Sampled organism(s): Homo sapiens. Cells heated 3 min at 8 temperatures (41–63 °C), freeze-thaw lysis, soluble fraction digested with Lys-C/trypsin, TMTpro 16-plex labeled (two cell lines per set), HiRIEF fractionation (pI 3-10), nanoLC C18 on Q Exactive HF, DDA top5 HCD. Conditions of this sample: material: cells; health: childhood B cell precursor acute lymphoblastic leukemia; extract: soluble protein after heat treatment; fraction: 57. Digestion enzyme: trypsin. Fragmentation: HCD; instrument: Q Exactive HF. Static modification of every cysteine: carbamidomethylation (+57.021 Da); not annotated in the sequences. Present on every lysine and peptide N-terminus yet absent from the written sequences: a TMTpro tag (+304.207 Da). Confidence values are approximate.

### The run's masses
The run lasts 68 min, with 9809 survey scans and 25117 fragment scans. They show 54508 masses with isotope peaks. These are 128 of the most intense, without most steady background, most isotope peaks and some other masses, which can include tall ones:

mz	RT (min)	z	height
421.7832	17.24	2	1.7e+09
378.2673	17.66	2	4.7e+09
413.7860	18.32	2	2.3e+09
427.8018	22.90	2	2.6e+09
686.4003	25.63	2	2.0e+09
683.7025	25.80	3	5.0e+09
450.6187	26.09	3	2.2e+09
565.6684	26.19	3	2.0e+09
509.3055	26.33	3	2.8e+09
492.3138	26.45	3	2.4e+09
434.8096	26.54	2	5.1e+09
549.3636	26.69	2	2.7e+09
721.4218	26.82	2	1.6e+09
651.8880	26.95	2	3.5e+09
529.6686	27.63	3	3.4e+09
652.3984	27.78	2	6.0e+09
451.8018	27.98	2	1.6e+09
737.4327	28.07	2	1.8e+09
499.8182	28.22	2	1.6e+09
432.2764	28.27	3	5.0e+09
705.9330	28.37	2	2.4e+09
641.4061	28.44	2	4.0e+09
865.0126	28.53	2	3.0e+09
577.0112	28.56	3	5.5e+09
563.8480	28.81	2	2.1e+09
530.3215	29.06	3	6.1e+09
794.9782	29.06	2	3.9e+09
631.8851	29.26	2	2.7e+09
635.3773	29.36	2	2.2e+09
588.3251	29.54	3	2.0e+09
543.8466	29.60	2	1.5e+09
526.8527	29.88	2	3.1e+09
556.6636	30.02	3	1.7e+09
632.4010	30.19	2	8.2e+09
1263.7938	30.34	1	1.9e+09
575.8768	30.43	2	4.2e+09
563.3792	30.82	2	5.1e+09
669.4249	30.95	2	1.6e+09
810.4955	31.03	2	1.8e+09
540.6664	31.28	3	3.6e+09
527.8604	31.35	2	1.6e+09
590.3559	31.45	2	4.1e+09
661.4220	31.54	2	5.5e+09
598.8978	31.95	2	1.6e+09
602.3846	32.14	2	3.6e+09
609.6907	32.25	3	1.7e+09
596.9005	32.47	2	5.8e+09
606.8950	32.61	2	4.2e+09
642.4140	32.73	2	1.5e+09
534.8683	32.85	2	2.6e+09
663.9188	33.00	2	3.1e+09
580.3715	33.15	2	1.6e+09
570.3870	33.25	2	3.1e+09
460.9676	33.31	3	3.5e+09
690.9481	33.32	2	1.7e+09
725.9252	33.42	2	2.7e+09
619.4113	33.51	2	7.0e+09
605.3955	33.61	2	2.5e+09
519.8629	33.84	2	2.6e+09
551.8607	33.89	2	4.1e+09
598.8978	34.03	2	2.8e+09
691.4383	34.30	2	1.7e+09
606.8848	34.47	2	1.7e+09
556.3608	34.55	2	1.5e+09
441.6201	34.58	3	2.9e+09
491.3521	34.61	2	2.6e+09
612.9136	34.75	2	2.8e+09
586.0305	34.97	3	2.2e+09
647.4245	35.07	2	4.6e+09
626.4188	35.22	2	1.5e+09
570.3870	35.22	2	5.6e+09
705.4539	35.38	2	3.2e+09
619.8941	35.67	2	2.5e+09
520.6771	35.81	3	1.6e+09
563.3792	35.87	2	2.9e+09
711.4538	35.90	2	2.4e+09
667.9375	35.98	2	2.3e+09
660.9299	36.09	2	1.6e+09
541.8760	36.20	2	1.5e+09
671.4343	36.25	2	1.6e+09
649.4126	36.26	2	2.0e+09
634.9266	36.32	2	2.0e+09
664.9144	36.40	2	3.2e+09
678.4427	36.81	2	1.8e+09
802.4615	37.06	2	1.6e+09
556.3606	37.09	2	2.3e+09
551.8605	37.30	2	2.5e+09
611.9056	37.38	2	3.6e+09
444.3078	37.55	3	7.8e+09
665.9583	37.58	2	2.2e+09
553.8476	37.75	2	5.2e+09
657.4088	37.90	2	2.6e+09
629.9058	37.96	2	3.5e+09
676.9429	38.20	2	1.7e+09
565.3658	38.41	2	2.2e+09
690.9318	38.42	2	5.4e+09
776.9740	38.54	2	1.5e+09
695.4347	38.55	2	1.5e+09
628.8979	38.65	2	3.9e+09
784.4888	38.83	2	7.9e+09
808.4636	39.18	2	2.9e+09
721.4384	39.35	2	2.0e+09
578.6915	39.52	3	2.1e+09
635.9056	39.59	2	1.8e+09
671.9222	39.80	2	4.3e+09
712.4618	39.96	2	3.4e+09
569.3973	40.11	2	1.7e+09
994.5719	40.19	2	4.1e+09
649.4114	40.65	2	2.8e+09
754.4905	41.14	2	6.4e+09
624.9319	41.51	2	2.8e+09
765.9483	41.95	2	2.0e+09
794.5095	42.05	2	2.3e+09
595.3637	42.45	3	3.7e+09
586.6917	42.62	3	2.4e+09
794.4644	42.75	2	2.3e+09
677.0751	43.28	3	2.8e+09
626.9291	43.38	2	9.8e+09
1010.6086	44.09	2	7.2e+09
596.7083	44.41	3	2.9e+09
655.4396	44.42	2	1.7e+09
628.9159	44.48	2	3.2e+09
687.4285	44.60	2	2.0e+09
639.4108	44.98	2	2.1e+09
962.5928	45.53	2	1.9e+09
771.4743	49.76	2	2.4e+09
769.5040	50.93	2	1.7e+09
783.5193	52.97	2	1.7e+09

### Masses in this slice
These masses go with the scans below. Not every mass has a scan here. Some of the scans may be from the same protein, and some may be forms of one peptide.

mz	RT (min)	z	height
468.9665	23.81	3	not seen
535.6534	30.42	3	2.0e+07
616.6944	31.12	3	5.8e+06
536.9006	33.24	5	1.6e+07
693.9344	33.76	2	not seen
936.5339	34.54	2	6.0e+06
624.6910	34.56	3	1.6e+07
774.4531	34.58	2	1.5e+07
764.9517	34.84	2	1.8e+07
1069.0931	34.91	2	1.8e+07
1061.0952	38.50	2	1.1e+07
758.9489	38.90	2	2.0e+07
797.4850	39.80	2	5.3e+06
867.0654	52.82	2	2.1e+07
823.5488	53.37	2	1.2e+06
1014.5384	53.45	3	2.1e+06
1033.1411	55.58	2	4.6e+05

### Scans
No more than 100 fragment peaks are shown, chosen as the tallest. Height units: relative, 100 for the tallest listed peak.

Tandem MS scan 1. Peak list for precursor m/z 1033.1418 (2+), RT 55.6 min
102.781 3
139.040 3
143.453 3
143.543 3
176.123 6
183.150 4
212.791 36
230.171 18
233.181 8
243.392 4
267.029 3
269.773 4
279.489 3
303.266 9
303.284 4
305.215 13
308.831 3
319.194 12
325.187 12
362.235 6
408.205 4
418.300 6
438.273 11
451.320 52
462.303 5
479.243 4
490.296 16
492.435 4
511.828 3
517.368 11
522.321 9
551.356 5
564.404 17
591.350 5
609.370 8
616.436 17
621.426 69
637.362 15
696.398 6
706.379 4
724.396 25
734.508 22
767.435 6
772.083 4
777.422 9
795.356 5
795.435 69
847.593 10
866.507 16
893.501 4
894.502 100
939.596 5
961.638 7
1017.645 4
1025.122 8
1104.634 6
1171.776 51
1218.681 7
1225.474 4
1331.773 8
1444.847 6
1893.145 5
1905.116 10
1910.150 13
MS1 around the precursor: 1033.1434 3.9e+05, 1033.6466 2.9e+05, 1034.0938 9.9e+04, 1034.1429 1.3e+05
Fragment matches: 451.320 is y(1)+ | 564.404 is y(2)+ | 621.426 is y(3)+ | 734.508 is y(4)+ | 847.593 is y(5)+ | 961.638 is y(6)+ | 1171.776 is y(8)+ | 362.235 is b(1)+ | 490.296 is b(2)+ | 637.362 is b(3)+ | 724.396 is b(4)+ | 795.435 is b(5)+ | 894.502 is b(6)+ | 1104.634 is b(8)+ | 1218.681 is b(9)+ | 1331.773 is b(10)+ | 1444.847 is b(11)+ | 706.379 is b(4)-H2O+ | 777.422 is b(5)-H2O+ | 462.303 is a(2)+ | 609.370 is a(3)+ | 696.398 is a(4)+ | 767.435 is a(5)+ | 866.507 is a(6)+ | 325.187 is int(PLN) | 438.273 is int(PLNL) | 551.356 is int(PLNLI) | 305.215 is cleaved tag
Proposed peptide: GQFSAVPLNLIGLK - secure, 99%
From: Phosphoserine aminotransferase (PSAT1, Q9Y617)

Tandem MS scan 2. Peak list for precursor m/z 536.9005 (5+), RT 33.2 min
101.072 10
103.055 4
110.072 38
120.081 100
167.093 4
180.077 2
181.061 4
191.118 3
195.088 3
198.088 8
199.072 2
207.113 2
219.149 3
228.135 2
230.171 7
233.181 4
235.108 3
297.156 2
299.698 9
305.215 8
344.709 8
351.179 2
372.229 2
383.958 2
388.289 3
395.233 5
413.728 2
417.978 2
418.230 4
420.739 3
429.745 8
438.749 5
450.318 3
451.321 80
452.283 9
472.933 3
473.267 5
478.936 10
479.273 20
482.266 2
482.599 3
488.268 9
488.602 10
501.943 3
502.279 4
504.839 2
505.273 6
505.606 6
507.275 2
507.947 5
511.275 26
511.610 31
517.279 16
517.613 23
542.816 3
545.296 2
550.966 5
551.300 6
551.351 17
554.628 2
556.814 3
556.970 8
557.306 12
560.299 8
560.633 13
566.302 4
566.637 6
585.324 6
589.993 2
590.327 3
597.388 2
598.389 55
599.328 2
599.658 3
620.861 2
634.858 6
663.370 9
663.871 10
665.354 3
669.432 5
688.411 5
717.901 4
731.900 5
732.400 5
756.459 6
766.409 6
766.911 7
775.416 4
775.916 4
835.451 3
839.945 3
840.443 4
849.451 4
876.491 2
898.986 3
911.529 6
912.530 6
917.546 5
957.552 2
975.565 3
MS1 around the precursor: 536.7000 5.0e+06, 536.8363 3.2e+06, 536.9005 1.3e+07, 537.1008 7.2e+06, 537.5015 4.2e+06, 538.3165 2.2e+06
Fragment matches: 451.321 is y(1)+ | 598.389 is y(2)+ | 299.698 is y(2)++ | 669.432 is y(3)+ | 756.459 is y(4)+ | 452.283 is b(1)+ | 551.351 is b(2)+ | 688.411 is b(3)+ | 344.709 is b(3)++ | 395.233 is b(4)++ | 876.491 is b(5)+ | 438.749 is b(5)++ | 975.565 is b(6)+ | 556.814 is b(7)++ | 585.324 is b(8)++ | 634.858 is b(9)++ | 663.370 is b(10)++ | 731.900 is b(11)++ | 488.268 is b(11)+++ | 775.416 is b(12)++ | 517.279 is b(12)+++ | 566.302 is b(13)+++ | 599.328 is b(14)+++ | 775.916 is y(12)-NH3++ | 429.745 is b(5)-H2O++ | 957.552 is b(6)-H2O+ | 766.409 is b(12)-H2O++ | 839.945 is b(13)-H2O++ | 167.093 is int(HG-CO) | 195.088 is int(HG) | 207.113 is int(SF-CO) | 228.135 is int(VQ) | 235.108 is int(SF) | 351.179 is int(HGVG) | 101.072 is imm Q | 110.072 is imm H | 120.081 is imm F | 305.215 is cleaved tag | 488.602 is b(11)+++ 13C | 517.613 is b(12)+++ 13C | 566.637 is b(13)+++ 13C | 599.658 is b(14)+++ 13C | 663.871 is b(10)++ 13C | 732.400 is b(11)++ 13C | 766.911 is b(12)-H2O++ 13C | 840.443 is b(13)-H2O++ 13C
Proposed peptide: FVHTSVHGVGHSFVQSAFK with an M+1 precursor - secure, 99%
From: Phosphopentomutase (PGM2, Q96G03)

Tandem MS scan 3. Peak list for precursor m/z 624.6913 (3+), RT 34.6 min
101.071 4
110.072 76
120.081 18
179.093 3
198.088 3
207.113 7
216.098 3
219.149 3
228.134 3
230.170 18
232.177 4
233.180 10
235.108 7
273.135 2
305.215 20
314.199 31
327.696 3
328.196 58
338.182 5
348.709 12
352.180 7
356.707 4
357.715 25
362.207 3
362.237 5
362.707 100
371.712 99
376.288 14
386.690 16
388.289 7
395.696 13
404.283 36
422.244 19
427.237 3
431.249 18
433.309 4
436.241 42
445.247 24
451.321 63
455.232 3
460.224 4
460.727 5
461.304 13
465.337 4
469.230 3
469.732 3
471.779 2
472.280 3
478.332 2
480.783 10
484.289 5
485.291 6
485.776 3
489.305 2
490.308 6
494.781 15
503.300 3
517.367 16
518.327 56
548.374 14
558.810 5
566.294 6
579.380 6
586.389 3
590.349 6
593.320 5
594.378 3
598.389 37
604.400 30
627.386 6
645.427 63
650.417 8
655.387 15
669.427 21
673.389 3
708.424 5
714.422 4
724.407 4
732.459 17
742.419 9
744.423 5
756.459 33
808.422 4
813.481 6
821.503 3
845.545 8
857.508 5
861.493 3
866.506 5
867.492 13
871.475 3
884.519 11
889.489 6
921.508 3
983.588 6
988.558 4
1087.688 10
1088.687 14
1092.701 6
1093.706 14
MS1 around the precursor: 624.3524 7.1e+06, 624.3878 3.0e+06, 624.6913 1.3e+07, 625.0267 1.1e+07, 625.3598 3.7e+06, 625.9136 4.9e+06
Fragment matches: 451.321 is y(1)+ | 598.389 is y(2)+ | 669.427 is y(3)+ | 756.459 is y(4)+ | 884.519 is y(5)+ | 983.588 is y(6)+ | 362.237 is b(1)+ | 461.304 is b(2)+ | 518.327 is b(3)+ | 655.387 is b(4)+ | 328.196 is b(4)++ | 742.419 is b(5)+ | 371.712 is b(5)++ | 889.489 is b(6)+ | 445.247 is b(6)++ | 988.558 is b(7)+ | 494.781 is b(7)++ | 558.810 is b(8)++ | 866.506 is y(5)-H2O+ | 867.492 is y(5)-NH3+ | 724.407 is b(5)-H2O+ | 362.707 is b(5)-H2O++ | 871.475 is b(6)-H2O+ | 436.241 is b(6)-H2O++ | 485.776 is b(7)-H2O++ | 593.320 is b(9)-H2O++ | 433.309 is a(2)+ | 627.386 is a(4)+ | 714.422 is a(5)+ | 861.493 is a(6)+ | 198.088 is int(QS-H2O) | 207.113 is int(SF-CO) | 216.098 is int(QS) | 228.134 is int(VQ) | 235.108 is int(SF) | 101.071 is imm Q | 110.072 is imm H | 120.081 is imm F | 305.215 is cleaved tag
Proposed peptide: GVGHSFVQSAFK - secure, 99%
From: Phosphopentomutase (PGM2, Q96G03)

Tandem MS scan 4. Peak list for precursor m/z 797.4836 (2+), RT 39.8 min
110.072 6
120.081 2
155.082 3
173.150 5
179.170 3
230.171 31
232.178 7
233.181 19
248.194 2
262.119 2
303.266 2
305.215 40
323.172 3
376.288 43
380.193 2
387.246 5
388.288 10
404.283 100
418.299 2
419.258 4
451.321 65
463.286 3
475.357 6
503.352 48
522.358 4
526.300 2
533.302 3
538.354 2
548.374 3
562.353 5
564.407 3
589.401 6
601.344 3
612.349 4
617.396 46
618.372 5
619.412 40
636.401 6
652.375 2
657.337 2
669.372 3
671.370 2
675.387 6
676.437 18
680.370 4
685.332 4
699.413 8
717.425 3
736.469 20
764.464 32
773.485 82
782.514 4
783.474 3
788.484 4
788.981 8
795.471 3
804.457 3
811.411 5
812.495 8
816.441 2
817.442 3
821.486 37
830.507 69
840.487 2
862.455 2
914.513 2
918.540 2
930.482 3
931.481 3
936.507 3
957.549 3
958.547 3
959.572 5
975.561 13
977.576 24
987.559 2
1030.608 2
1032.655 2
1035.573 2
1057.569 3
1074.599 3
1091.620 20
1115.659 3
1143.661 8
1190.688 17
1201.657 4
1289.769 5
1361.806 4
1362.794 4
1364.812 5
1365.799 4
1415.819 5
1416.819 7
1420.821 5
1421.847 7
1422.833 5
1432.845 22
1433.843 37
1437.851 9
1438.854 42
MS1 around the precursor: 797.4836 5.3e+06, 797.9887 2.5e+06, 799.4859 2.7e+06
Fragment matches: 451.321 is y(1)+ | 522.358 is y(2)+ | 619.412 is y(3)+ | 676.437 is y(4)+ | 773.485 is y(5)+ | 387.246 is y(5)++ | 830.507 is y(6)+ | 977.576 is y(7)+ | 1091.620 is y(8)+ | 1190.688 is y(9)+ | 404.283 is b(1)+ | 503.352 is b(2)+ | 617.396 is b(3)+ | 764.464 is b(4)+ | 821.486 is b(5)+ | 918.540 is b(6)+ | 975.561 is b(7)+ | 1143.661 is b(9)+ | 1074.599 is y(8)-NH3+ | 804.457 is b(5)-NH3+ | 957.549 is b(7)-H2O+ | 376.288 is a(1)+ | 475.357 is a(2)+ | 589.401 is a(3)+ | 736.469 is a(4)+ | 1115.659 is a(9)+ | 788.484 is prec-H2O++ | 155.082 is int(GP) | 262.119 is int(NF) | 323.172 is int(PGPA) | 120.081 is imm F | 305.215 is cleaved tag | 958.547 is b(7)-H2O+ 13C
Proposed peptide: VVNFGPGPAK - secure, 99%
From: Phosphoserine aminotransferase (PSAT1, Q9Y617)

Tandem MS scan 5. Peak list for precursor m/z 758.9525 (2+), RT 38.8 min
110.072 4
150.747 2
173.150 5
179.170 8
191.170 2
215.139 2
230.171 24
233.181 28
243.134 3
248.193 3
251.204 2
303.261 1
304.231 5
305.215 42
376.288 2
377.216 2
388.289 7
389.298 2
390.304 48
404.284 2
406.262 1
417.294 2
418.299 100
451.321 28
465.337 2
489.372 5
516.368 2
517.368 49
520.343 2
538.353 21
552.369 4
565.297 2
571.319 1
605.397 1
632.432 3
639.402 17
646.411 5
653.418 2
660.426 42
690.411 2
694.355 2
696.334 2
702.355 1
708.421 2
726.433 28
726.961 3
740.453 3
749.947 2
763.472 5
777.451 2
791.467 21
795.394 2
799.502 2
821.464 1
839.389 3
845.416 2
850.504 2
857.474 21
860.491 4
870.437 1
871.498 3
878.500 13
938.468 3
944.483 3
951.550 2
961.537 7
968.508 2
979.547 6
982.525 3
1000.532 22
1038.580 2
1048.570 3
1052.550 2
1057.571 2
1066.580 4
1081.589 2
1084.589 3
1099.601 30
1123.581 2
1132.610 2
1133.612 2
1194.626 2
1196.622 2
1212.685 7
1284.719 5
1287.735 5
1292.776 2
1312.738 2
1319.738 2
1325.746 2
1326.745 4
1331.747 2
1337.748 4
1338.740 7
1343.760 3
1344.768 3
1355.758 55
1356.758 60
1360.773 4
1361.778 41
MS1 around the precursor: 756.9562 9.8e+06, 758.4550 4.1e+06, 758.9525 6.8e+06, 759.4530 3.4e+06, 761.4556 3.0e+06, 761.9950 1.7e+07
Fragment matches: 451.321 is y(1)+ | 538.353 is y(2)+ | 639.402 is y(3)+ | 726.433 is y(4)+ | 857.474 is y(5)+ | 1000.532 is y(6)+ | 1099.601 is y(7)+ | 418.299 is b(1)+ | 517.368 is b(2)+ | 660.426 is b(3)+ | 791.467 is b(4)+ | 878.500 is b(5)+ | 979.547 is b(6)+ | 1066.580 is b(7)+ | 520.343 is y(2)-H2O+ | 708.421 is y(4)-H2O+ | 982.525 is y(6)-H2O+ | 1081.589 is y(7)-H2O+ | 860.491 is b(5)-H2O+ | 961.537 is b(6)-H2O+ | 1048.570 is b(7)-H2O+ | 390.304 is a(1)+ | 489.372 is a(2)+ | 632.432 is a(3)+ | 763.472 is a(4)+ | 850.504 is a(5)+ | 951.550 is a(6)+ | 1038.580 is a(7)+ | 749.947 is prec-H2O++ | 215.139 is int(VE(me)-CO) | 243.134 is int(VE(me)) | 305.215 is cleaved tag
Proposed peptide: IVE(me)MSTSK - probable, 90%
From: Eukaryotic translation initiation factor 5A-1 (EIF5A, P63241) (or a close relative)

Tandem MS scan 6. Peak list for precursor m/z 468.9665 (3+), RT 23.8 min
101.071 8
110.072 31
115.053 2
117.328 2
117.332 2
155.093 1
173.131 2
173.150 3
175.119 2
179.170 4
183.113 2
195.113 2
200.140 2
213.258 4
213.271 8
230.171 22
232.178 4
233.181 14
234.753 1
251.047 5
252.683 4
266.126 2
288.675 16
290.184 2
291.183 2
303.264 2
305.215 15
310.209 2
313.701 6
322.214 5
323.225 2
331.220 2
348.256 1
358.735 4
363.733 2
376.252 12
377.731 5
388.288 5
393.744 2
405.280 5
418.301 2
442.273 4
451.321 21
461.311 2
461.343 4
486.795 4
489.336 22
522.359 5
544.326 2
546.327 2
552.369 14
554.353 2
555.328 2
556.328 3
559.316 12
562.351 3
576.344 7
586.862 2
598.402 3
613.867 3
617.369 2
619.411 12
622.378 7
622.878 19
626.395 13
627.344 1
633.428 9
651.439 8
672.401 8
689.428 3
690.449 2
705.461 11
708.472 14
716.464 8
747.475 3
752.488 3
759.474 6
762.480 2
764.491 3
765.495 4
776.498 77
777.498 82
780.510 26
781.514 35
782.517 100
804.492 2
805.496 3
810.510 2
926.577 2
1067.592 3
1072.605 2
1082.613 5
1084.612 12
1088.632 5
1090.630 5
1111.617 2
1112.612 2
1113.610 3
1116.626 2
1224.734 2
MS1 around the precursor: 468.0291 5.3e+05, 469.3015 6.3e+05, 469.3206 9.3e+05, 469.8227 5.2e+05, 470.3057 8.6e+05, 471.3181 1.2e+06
Fragment matches: 451.321 is y(1)+ | 522.359 is y(2)+ | 619.411 is y(3)+ | 310.209 is y(3)++ | 716.464 is y(4)+ | 358.735 is y(4)++ | 576.344 is b(2)+ | 288.675 is b(2)++ | 689.428 is b(3)+ | 393.744 is b(4)++ | 442.273 is b(5)++ | 559.316 is b(2)-NH3+ | 672.401 is b(3)-NH3+ | 305.215 is cleaved tag
Proposed peptide: RDLPPAK - probable, 90%
From: Roundabout homolog 1 (ROBO1, Q9Y6N7)

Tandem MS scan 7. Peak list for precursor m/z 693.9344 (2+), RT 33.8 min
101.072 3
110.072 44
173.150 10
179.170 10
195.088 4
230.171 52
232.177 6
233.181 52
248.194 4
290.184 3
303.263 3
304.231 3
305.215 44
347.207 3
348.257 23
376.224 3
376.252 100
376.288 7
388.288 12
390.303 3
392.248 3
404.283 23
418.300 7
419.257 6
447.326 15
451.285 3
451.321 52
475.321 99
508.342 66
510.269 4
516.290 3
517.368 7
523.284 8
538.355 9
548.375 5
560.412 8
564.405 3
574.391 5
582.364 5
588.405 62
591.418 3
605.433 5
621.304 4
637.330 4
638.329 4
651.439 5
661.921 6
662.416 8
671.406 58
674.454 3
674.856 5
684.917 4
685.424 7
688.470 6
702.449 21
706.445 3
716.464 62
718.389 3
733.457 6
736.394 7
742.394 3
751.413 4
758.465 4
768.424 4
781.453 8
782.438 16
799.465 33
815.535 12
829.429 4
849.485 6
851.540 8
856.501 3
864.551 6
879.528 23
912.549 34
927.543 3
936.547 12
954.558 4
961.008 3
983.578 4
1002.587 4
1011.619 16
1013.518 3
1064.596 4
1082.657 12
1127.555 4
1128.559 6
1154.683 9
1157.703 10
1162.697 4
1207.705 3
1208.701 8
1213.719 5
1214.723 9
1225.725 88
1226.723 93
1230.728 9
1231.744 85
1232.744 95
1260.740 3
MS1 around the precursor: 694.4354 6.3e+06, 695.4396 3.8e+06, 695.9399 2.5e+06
Fragment matches: 451.321 is y(1)+ | 508.342 is y(2)+ | 671.406 is y(3)+ | 799.465 is y(4)+ | 912.549 is y(5)+ | 1011.619 is y(6)+ | 376.252 is b(1)+ | 475.321 is b(2)+ | 588.405 is b(3)+ | 716.464 is b(4)+ | 879.528 is b(5)+ | 936.547 is b(6)+ | 781.453 is y(4)-H2O+ | 782.438 is y(4)-NH3+ | 348.257 is a(1)+ | 447.326 is a(2)+ | 560.412 is a(3)+ | 688.470 is a(4)+ | 685.424 is prec-NH3++ | 101.072 is imm Q | 305.215 is cleaved tag
Proposed peptide: AVIQYGK - secure, 99%
From: Peptidyl-prolyl cis-trans isomerase FKBP5 (FKBP5, Q13451)

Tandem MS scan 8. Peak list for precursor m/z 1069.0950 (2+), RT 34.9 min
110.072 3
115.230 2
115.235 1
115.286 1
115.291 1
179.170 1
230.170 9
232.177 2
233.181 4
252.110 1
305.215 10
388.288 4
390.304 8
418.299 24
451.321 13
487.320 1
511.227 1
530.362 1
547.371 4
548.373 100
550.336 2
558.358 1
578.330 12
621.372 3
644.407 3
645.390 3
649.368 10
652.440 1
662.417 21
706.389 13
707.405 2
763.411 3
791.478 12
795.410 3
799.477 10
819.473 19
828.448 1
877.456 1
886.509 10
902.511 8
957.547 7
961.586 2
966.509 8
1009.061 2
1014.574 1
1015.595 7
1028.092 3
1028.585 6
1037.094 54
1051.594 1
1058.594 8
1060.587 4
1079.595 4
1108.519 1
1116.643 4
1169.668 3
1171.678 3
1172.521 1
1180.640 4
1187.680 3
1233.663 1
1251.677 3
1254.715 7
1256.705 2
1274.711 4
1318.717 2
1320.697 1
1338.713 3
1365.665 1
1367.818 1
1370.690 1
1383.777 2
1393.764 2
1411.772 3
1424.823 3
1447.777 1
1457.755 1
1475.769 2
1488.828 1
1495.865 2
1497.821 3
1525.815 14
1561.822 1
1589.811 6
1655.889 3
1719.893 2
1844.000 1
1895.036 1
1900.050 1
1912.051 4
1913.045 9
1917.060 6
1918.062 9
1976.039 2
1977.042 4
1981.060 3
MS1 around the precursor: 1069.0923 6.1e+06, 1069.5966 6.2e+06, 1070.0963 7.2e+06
Fragment matches: 451.321 is y(1)+ | 548.373 is y(2)+ | 662.417 is y(3)+ | 799.477 is y(4)+ | 886.509 is y(5)+ | 957.547 is y(6)+ | 1058.594 is y(7)+ | 1171.678 is y(8)+ | 1318.717 is y(9)+ | 1488.828 is y(11)+ | 1719.893 is y(13)+ | 418.299 is b(1)+ | 578.330 is b(2)+ | 649.368 is b(3)+ | 706.389 is b(4)+ | 819.473 is b(5)+ | 966.509 is b(6)+ | 1079.595 is b(7)+ | 1180.640 is b(8)+ | 1251.677 is b(9)+ | 1338.713 is b(10)+ | 1475.769 is b(11)+ | 1589.811 is b(12)+ | 795.410 is b(12)++ | 530.362 is y(2)-H2O+ | 644.407 is y(3)-H2O+ | 645.390 is y(3)-NH3+ | 1254.715 is y(9)-CH4SO+ | 1424.823 is y(11)-CH4SO+ | 1495.865 is y(12)-CH4SO+ | 1655.889 is y(13)-CH4SO+ | 902.511 is b(6)-CH4SO+ | 1015.595 is b(7)-CH4SO+ | 1116.643 is b(8)-CH4SO+ | 1187.680 is b(9)-CH4SO+ | 1233.663 is b(9)-H2O+ | 1274.711 is b(10)-CH4SO+ | 1320.697 is b(10)-H2O+ | 1411.772 is b(11)-CH4SO+ | 1457.755 is b(11)-H2O+ | 1525.815 is b(12)-CH4SO+ | 390.304 is a(1)+ | 550.336 is a(2)+ | 621.372 is a(3)+ | 791.478 is a(5)+ | 1051.594 is a(7)+ | 1447.777 is a(11)+ | 1561.822 is a(12)+ | 1037.094 is prec-CH4SO++ | 1060.587 is prec-NH3++ | 252.110 is int(HN) | 110.072 is imm H | 305.215 is cleaved tag
Proposed peptide: LCAGIM(ox)ITASHNPK - secure, 99%
From: Phosphopentomutase (PGM2, Q96G03)

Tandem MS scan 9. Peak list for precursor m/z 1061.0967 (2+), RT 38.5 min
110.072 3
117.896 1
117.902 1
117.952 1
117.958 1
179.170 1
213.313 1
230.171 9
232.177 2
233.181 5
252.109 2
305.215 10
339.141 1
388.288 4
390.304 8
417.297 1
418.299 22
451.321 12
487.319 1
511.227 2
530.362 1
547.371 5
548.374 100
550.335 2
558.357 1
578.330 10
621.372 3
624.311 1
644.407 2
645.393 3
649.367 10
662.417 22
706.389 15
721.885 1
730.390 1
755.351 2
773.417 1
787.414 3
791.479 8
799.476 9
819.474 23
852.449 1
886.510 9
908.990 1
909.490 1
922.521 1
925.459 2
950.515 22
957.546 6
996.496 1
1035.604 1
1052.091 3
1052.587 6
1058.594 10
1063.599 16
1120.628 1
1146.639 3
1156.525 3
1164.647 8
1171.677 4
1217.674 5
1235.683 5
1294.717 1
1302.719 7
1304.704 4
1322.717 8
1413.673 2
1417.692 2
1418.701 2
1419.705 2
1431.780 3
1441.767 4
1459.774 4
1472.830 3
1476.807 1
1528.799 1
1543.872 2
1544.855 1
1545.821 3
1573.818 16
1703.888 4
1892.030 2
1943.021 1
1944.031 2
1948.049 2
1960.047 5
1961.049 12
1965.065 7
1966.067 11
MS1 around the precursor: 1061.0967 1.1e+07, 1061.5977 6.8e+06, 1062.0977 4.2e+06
Against scan 8, this peptide measures about 16.00 Da lighter. Shared peaks include that scan's y(1)+, y(2)+, y(3)+, y(4)+, y(5)+, y(6)+, y(7)+ and y(8)+. Moved by the same mass: scan 8's b(6)+ to 950.515, b(7)+ to 1063.599, b(8)+ to 1164.647, b(9)+ to 1235.683, b(10)+ to 1322.717.
Fragment matches: 451.321 is y(1)+ | 548.374 is y(2)+ | 662.417 is y(3)+ | 799.476 is y(4)+ | 886.510 is y(5)+ | 957.546 is y(6)+ | 1058.594 is y(7)+ | 1171.677 is y(8)+ | 1302.719 is y(9)+ | 1472.830 is y(11)+ | 1543.872 is y(12)+ | 1703.888 is y(13)+ | 852.449 is y(13)++ | 418.299 is b(1)+ | 578.330 is b(2)+ | 649.367 is b(3)+ | 706.389 is b(4)+ | 819.474 is b(5)+ | 950.515 is b(6)+ | 1063.599 is b(7)+ | 1164.647 is b(8)+ | 1235.683 is b(9)+ | 1322.717 is b(10)+ | 1459.774 is b(11)+ | 730.390 is b(11)++ | 1573.818 is b(12)+ | 787.414 is b(12)++ | 530.362 is y(2)-H2O+ | 644.407 is y(3)-H2O+ | 645.393 is y(3)-NH3+ | 1146.639 is b(8)-H2O+ | 1217.674 is b(9)-H2O+ | 1304.704 is b(10)-H2O+ | 1441.767 is b(11)-H2O+ | 390.304 is a(1)+ | 550.335 is a(2)+ | 621.372 is a(3)+ | 791.479 is a(5)+ | 922.521 is a(6)+ | 1035.604 is a(7)+ | 1294.717 is a(10)+ | 1431.780 is a(11)+ | 1545.821 is a(12)+ | 1052.091 is prec-H2O++ | 1052.587 is prec-NH3++ | 252.109 is int(HN) | 339.141 is int(SHN) | 110.072 is imm H | 305.215 is cleaved tag
Proposed peptide: LCAGIMITASHNPK - secure, 99%
From: Phosphopentomutase (PGM2, Q96G03)

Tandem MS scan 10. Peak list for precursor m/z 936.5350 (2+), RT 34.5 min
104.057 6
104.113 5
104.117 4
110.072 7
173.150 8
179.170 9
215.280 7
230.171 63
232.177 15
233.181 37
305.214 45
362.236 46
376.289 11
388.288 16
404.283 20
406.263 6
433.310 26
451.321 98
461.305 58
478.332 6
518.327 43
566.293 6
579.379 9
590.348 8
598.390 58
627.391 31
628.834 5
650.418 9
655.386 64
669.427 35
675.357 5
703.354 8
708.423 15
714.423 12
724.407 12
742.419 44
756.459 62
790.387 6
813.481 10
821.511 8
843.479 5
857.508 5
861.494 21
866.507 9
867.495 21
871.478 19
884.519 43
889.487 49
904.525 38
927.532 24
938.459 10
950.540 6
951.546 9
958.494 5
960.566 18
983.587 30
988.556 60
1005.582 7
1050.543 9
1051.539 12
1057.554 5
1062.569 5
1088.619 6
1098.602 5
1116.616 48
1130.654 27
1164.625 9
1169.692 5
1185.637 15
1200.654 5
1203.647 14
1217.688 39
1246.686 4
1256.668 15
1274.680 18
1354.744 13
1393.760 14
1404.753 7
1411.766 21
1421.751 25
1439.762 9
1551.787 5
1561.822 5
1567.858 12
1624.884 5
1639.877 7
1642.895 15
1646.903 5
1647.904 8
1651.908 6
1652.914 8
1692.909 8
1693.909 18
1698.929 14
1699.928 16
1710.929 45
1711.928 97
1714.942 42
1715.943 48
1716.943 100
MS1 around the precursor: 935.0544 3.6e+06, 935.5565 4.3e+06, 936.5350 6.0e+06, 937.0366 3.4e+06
The same neutral mass as scan 3, at another charge and at about the same time. Recurring here: scan 3's b(6)+, b(7)+, y(1)+, y(2)+, y(3)+, y(4)+, y(5)+ and y(6)+.
Fragment matches: 451.321 is y(1)+ | 598.390 is y(2)+ | 669.427 is y(3)+ | 756.459 is y(4)+ | 884.519 is y(5)+ | 983.587 is y(6)+ | 1130.654 is y(7)+ | 1217.688 is y(8)+ | 1354.744 is y(9)+ | 1411.766 is y(10)+ | 362.236 is b(1)+ | 461.305 is b(2)+ | 518.327 is b(3)+ | 655.386 is b(4)+ | 742.419 is b(5)+ | 889.487 is b(6)+ | 988.556 is b(7)+ | 1116.616 is b(8)+ | 1203.647 is b(9)+ | 1274.680 is b(10)+ | 1421.751 is b(11)+ | 866.507 is y(5)-H2O+ | 867.495 is y(5)-NH3+ | 1200.654 is y(8)-NH3+ | 1393.760 is y(10)-H2O+ | 724.407 is b(5)-H2O+ | 871.478 is b(6)-H2O+ | 1098.602 is b(8)-H2O+ | 1185.637 is b(9)-H2O+ | 1256.668 is b(10)-H2O+ | 628.834 is b(10)-H2O++ | 433.310 is a(2)+ | 627.391 is a(4)+ | 714.423 is a(5)+ | 861.494 is a(6)+ | 960.566 is a(7)+ | 1088.619 is a(8)+ | 1246.686 is a(10)+ | 927.532 is prec-H2O++ | 110.072 is imm H | 305.214 is cleaved tag
Proposed peptide: GVGHSFVQSAFK - secure, 99%
From: Phosphopentomutase (PGM2, Q96G03)

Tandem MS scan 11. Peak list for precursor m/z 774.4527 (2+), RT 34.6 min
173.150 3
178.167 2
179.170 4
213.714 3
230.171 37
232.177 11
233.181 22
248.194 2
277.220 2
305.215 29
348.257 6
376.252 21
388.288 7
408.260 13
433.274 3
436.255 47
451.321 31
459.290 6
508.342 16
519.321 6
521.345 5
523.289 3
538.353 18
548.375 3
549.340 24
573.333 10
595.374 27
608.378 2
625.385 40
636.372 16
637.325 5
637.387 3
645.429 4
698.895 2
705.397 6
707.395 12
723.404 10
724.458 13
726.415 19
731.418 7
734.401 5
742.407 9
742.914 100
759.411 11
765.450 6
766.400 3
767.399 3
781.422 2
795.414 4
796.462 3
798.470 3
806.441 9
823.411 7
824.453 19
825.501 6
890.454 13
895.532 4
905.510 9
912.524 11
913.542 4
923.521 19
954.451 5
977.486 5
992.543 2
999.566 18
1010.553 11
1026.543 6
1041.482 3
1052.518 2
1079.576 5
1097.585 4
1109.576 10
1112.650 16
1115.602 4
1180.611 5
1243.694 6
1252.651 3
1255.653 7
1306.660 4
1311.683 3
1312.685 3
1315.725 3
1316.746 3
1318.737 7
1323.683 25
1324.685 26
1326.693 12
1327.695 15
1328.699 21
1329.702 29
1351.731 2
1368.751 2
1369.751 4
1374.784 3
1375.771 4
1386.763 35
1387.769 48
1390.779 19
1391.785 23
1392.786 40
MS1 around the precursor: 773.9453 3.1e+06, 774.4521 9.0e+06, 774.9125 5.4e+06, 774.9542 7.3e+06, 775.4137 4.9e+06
Fragment matches: 451.321 is y(1)+ | 538.353 is y(2)+ | 625.385 is y(3)+ | 724.458 is y(4)+ | 825.501 is y(5)+ | 999.566 is y(7)+ | 1112.650 is y(8)+ | 436.255 is b(1)+ | 549.340 is b(2)+ | 636.372 is b(3)+ | 723.404 is b(4)+ | 824.453 is b(5)+ | 923.521 is b(6)+ | 1010.553 is b(7)+ | 1097.585 is b(8)+ | 705.397 is b(4)-H2O+ | 806.441 is b(5)-H2O+ | 905.510 is b(6)-H2O+ | 992.543 is b(7)-H2O+ | 1079.576 is b(8)-H2O+ | 408.260 is a(1)+ | 521.345 is a(2)+ | 608.378 is a(3)+ | 796.462 is a(5)+ | 765.450 is prec-H2O++ | 305.215 is cleaved tag
Proposed peptide: MLSSTVSSK - secure, 99%
From: Phosphopentomutase (PGM2, Q96G03)

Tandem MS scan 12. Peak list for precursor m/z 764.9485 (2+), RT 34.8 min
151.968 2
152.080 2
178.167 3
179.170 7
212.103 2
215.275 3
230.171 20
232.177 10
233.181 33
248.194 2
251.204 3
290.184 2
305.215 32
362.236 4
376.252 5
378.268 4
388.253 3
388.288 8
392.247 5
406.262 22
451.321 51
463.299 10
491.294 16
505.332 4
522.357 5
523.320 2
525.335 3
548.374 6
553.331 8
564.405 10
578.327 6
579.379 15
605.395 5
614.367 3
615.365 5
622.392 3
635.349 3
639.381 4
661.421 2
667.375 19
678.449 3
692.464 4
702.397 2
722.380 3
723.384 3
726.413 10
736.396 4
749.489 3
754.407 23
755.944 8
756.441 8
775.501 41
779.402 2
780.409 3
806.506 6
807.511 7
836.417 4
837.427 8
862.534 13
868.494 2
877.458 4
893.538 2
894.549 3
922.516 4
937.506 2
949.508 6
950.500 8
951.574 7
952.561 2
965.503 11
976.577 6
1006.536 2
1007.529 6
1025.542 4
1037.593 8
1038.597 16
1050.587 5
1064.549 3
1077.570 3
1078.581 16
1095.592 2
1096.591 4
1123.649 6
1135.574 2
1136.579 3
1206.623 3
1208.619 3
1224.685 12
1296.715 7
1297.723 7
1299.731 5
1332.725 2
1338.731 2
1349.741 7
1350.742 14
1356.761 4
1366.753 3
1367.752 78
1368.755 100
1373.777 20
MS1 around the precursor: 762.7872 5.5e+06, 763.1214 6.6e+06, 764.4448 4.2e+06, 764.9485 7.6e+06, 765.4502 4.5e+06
Fragment matches: 451.321 is y(1)+ | 564.405 is y(2)+ | 678.449 is y(3)+ | 775.501 is y(4)+ | 388.253 is y(4)++ | 862.534 is y(5)+ | 976.577 is y(6)+ | 1123.649 is y(7)+ | 406.262 is b(1)+ | 553.331 is b(2)+ | 667.375 is b(3)+ | 754.407 is b(4)+ | 965.503 is b(6)+ | 1078.581 is b(7)+ | 661.421 is y(3)-NH3+ | 736.396 is b(4)-H2O+ | 378.268 is a(1)+ | 525.335 is a(2)+ | 639.381 is a(3)+ | 726.413 is a(4)+ | 937.506 is a(6)+ | 1050.587 is a(7)+ | 755.944 is prec-H2O++ | 756.441 is prec-NH3++ | 305.215 is cleaved tag
Proposed peptide: TFNSPNLK - probable, 90%
From: Roundabout homolog 1 (ROBO1, Q9Y6N7)

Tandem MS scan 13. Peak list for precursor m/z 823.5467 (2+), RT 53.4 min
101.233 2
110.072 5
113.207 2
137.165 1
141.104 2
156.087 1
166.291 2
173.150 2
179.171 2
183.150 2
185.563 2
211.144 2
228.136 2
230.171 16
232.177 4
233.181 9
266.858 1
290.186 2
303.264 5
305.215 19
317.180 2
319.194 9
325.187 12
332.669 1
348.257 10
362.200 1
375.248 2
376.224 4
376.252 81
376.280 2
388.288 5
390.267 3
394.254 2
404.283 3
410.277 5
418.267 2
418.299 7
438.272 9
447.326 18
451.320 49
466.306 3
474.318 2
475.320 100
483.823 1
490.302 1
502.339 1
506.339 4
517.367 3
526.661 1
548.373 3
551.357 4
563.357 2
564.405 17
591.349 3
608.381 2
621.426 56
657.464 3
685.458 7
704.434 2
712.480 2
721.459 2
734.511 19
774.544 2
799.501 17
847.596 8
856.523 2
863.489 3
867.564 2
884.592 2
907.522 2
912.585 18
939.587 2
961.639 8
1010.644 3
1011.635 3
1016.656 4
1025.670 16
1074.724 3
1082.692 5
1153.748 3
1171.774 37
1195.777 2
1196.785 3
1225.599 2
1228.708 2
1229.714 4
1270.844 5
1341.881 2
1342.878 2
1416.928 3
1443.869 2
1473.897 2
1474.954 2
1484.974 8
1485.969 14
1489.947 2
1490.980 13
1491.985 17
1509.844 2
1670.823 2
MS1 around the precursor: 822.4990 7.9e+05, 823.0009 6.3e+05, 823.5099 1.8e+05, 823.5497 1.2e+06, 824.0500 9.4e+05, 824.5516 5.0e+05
Against scan 1, this peptide measures about 419.19 Da lighter. Recurring here: scan 1's y(1)+, y(2)+, y(3)+, y(4)+, y(5)+, y(6)+ and y(8)+. Shifted by that mass: that scan's b(5)+ to 376.252 (b(1)+ here), b(6)+ to 475.320 (b(2)+ here), b(8)+ to 685.458 (b(4)+ here), b(9)+ to 799.501 (b(5)+ here), b(10)+ to 912.585 (b(6)+ here).
Fragment matches: 451.320 is y(1)+ | 564.405 is y(2)+ | 621.426 is y(3)+ | 734.511 is y(4)+ | 847.596 is y(5)+ | 961.639 is y(6)+ | 1074.724 is y(7)+ | 1171.774 is y(8)+ | 1270.844 is y(9)+ | 376.252 is b(1)+ | 475.320 is b(2)+ | 685.458 is b(4)+ | 799.501 is b(5)+ | 912.585 is b(6)+ | 1025.670 is b(7)+ | 1082.692 is b(8)+ | 1195.777 is b(9)+ | 348.257 is a(1)+ | 447.326 is a(2)+ | 657.464 is a(4)+ | 884.592 is a(6)+ | 183.150 is int(PL-CO) | 211.144 is int(PL) | 228.136 is int(LN) | 325.187 is int(PLN) | 438.272 is int(PLNL) | 551.357 is int(PLNLI) | 608.381 is int(PLNLIG) | 305.215 is cleaved tag
Proposed peptide: AVPLNLIGLK - secure, 99%
From: Phosphoserine aminotransferase (PSAT1, Q9Y617)

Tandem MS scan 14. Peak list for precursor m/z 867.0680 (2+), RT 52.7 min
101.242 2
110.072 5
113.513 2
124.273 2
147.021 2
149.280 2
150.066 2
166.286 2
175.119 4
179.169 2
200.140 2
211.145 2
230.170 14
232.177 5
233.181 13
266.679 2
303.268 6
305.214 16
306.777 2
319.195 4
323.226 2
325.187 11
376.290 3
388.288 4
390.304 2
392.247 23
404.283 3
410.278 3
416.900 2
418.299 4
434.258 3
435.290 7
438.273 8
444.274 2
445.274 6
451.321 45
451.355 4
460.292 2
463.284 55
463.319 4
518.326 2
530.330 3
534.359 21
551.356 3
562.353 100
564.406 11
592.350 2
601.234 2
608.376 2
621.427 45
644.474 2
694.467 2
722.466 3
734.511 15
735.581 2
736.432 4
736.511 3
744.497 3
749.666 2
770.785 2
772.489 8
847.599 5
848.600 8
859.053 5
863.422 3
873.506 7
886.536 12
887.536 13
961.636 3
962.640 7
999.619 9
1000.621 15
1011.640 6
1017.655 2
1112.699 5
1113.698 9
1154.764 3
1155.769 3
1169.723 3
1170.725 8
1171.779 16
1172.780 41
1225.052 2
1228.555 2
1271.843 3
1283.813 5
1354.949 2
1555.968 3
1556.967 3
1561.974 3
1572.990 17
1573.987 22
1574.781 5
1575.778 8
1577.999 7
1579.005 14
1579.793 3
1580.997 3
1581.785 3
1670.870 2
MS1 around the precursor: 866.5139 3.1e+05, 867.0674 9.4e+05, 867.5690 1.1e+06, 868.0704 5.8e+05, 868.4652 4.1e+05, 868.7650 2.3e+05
Relative to scan 13, this peptide measures about 87.04 Da heavier. The peaks in common include scan 13's y(1)+, y(2)+, y(3)+, y(4)+, y(5)+, y(6)+ and y(8)+. Moved by the same mass: that scan's b(1)+ to 463.284 (b(2)+ here), b(2)+ to 562.353 (b(3)+ here), b(4)+ to 772.489 (b(5)+ here), b(5)+ to 886.536 (b(6)+ here), b(6)+ to 999.619 (b(7)+ here).
Fragment matches: 451.321 is y(1)+ | 564.406 is y(2)+ | 621.427 is y(3)+ | 734.511 is y(4)+ | 847.599 is y(5)+ | 961.636 is y(6)+ | 1171.779 is y(8)+ | 392.247 is b(1)+ | 463.284 is b(2)+ | 562.353 is b(3)+ | 772.489 is b(5)+ | 886.536 is b(6)+ | 999.619 is b(7)+ | 1112.699 is b(8)+ | 1169.723 is b(9)+ | 445.274 is b(2)-H2O+ | 435.290 is a(2)+ | 534.359 is a(3)+ | 744.497 is a(5)+ | 211.145 is int(PL) | 325.187 is int(PLN) | 438.273 is int(PLNL) | 551.356 is int(PLNLI) | 608.376 is int(PLNLIG) | 305.214 is cleaved tag | 887.536 is b(6)+ 13C
Proposed peptide: SAVPLNLIGLK - secure, 99%
From: Phosphoserine aminotransferase (PSAT1, Q9Y617)

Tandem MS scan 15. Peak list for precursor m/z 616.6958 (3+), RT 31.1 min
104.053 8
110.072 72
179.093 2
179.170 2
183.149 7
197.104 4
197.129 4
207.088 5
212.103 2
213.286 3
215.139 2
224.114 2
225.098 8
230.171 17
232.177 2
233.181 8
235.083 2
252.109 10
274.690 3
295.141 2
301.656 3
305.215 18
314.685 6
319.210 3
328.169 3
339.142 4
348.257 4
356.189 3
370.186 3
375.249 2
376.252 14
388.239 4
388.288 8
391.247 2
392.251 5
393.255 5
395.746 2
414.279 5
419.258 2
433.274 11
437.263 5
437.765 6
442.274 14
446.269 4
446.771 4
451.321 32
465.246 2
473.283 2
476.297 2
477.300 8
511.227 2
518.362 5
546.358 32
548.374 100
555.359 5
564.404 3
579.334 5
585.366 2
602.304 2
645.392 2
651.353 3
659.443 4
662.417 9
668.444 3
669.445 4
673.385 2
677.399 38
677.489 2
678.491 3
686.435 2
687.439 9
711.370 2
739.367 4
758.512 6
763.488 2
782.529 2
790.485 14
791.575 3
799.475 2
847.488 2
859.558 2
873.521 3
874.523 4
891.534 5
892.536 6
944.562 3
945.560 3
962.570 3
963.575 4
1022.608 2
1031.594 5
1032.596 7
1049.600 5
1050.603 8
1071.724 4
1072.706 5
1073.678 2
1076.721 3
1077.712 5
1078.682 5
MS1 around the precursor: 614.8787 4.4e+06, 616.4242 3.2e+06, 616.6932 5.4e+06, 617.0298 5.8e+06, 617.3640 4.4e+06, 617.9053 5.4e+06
Against scan 9, this peptide measures about 273.11 Da lighter. The peaks in common include that scan's y(1)+, y(2)+, y(3)+ and y(4)+. Shifted by that mass: that scan's b(3)+ to 376.252 (b(1)+ here), b(4)+ to 433.274 (b(2)+ here), b(5)+ to 546.358 (b(3)+ here), b(6)+ to 677.399 (b(4)+ here), b(7)+ to 790.485 (b(5)+ here).
Fragment matches: 451.321 is y(1)+ | 548.374 is y(2)+ | 274.690 is y(2)++ | 662.417 is y(3)+ | 799.475 is y(4)+ | 376.252 is b(1)+ | 433.274 is b(2)+ | 546.358 is b(3)+ | 677.399 is b(4)+ | 790.485 is b(5)+ | 891.534 is b(6)+ | 962.570 is b(7)+ | 1049.600 is b(8)+ | 645.392 is y(3)-NH3+ | 873.521 is b(6)-H2O+ | 944.562 is b(7)-H2O+ | 1031.594 is b(8)-H2O+ | 348.257 is a(1)+ | 518.362 is a(3)+ | 197.104 is int(SH-CO) | 197.129 is int(IT-H2O) | 207.088 is int(SH-H2O) | 212.103 is int(NP) | 215.139 is int(IT) | 224.114 is int(HN-CO) | 225.098 is int(SH) | 252.109 is int(HN) | 339.142 is int(SHN) | 104.053 is imm M | 110.072 is imm H | 305.215 is cleaved tag | 945.560 is b(7)-H2O+ 13C
Proposed peptide: AGIMITASHNPK - secure, 99%
From: Phosphopentomutase (PGM2, Q96G03)

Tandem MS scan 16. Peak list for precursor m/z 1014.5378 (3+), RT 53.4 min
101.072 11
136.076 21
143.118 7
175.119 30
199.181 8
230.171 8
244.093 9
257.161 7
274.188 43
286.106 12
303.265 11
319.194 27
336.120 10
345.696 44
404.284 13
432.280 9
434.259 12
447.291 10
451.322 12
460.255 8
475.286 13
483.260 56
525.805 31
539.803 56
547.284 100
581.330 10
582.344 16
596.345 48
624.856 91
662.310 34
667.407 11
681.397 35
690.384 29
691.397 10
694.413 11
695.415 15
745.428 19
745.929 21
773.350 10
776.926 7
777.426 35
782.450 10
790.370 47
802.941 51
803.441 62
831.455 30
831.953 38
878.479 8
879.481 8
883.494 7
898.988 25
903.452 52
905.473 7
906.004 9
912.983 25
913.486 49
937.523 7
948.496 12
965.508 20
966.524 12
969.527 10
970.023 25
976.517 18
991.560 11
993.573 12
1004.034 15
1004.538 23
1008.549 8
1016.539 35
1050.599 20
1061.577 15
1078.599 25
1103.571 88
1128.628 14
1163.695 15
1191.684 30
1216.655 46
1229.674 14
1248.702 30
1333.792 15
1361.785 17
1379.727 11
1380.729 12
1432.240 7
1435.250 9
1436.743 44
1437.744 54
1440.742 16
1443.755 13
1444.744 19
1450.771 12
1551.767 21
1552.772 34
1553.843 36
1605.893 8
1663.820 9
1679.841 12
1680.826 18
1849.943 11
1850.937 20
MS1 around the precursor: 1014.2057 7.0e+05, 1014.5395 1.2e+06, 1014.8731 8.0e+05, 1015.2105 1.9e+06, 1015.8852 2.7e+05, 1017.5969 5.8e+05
Fragment matches: 175.119 is y(1)+ | 274.188 is y(2)+ | 460.255 is y(4)+ | 547.284 is y(5)+ | 662.310 is y(6)+ | 790.370 is y(7)+ | 903.452 is y(8)+ | 1016.539 is y(9)+ | 1103.571 is y(10)+ | 1216.655 is y(11)+ | 1379.727 is y(12)+ | 1436.743 is y(13)+ | 1551.767 is y(14)+ | 1849.943 is y(17)+ | 690.384 is b(3)+ | 345.696 is b(3)++ | 965.508 is b(5)+ | 483.260 is b(5)++ | 1078.599 is b(6)+ | 539.803 is b(6)++ | 1191.684 is b(7)+ | 596.345 is b(7)++ | 1248.702 is b(8)+ | 624.856 is b(8)++ | 1361.785 is b(9)+ | 681.397 is b(9)++ | 745.428 is b(10)++ | 802.941 is b(11)++ | 831.455 is b(12)++ | 912.983 is b(13)++ | 969.527 is b(14)++ | 257.161 is y(2)-NH3+ | 773.350 is y(7)-NH3+ | 1061.577 is b(6)-NH3+ | 1004.034 is b(15)-H2O++ | 937.523 is a(5)+ | 1050.599 is a(6)+ | 1163.695 is a(7)+ | 1333.792 is a(9)+ | 244.093 is int(QD) | 336.120 is int(DGY) | 101.072 is imm Q | 136.076 is imm Y | 745.929 is b(10)++ 13C | 803.441 is b(11)++ 13C | 831.953 is b(12)++ 13C | 913.486 is b(13)++ 13C | 970.023 is b(14)++ 13C | 1004.538 is b(15)-H2O++ 13C | 1380.729 is y(12)+ 13C | 1437.744 is y(13)+ 13C | 1552.772 is y(14)+ 13C | 1850.937 is y(17)+ 13C
Proposed peptide: RNDFQLIGIQDGYLSLLQDSGEVR with an M+1 precursor - probable, 90%
From: Eukaryotic translation initiation factor 5A-1 (EIF5A, P63241)

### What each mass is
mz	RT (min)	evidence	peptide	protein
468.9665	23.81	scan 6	RDLPPAK	ROBO1
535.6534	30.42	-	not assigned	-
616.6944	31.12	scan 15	AGIMITASHNPK	PGM2
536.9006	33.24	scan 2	FVHTSVHGVGHSFVQSAFK with an M+1 precursor	PGM2
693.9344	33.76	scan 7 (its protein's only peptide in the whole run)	AVIQYGK	FKBP5 (rests on one peptide)
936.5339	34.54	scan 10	GVGHSFVQSAFK	PGM2
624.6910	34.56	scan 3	GVGHSFVQSAFK	PGM2
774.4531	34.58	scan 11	MLSSTVSSK	PGM2
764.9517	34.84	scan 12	TFNSPNLK	ROBO1
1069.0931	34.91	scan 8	LCAGIM(ox)ITASHNPK	PGM2
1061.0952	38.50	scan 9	LCAGIMITASHNPK	PGM2
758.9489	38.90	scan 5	IVE(me)MSTSK	EIF5A (or a close relative)
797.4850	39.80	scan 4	VVNFGPGPAK	PSAT1
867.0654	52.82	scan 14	SAVPLNLIGLK	PSAT1
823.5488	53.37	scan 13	AVPLNLIGLK	PSAT1
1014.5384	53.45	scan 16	RNDFQLIGIQDGYLSLLQDSGEVR with an M+1 precursor	EIF5A
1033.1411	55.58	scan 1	GQFSAVPLNLIGLK	PSAT1

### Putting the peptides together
- Scans 1, 4, 13 and 14: 4 peptides of Phosphoserine aminotransferase (PSAT1, Q9Y617). These scans cover residues 7-16 and 81-94 of its 370 residues.
- Scans 2, 3, 8, 9, 10, 11 and 15: 5 peptides of Phosphopentomutase (PGM2, Q96G03). These scans cover residues 156-169, 250-268 and 374-382 of its 612 residues.
- Scans 5 and 16: 2 peptides of Eukaryotic translation initiation factor 5A-1 (EIF5A, P63241). These scans cover residues 40-47 and 86-109 of its 154 residues. 1 of the peptides could also come from a close relative.
- Scans 6 and 12: 2 peptides of Roundabout homolog 1 (ROBO1, Q9Y6N7). These scans cover residues 1052-1059 and 1570-1576 of its 1651 residues.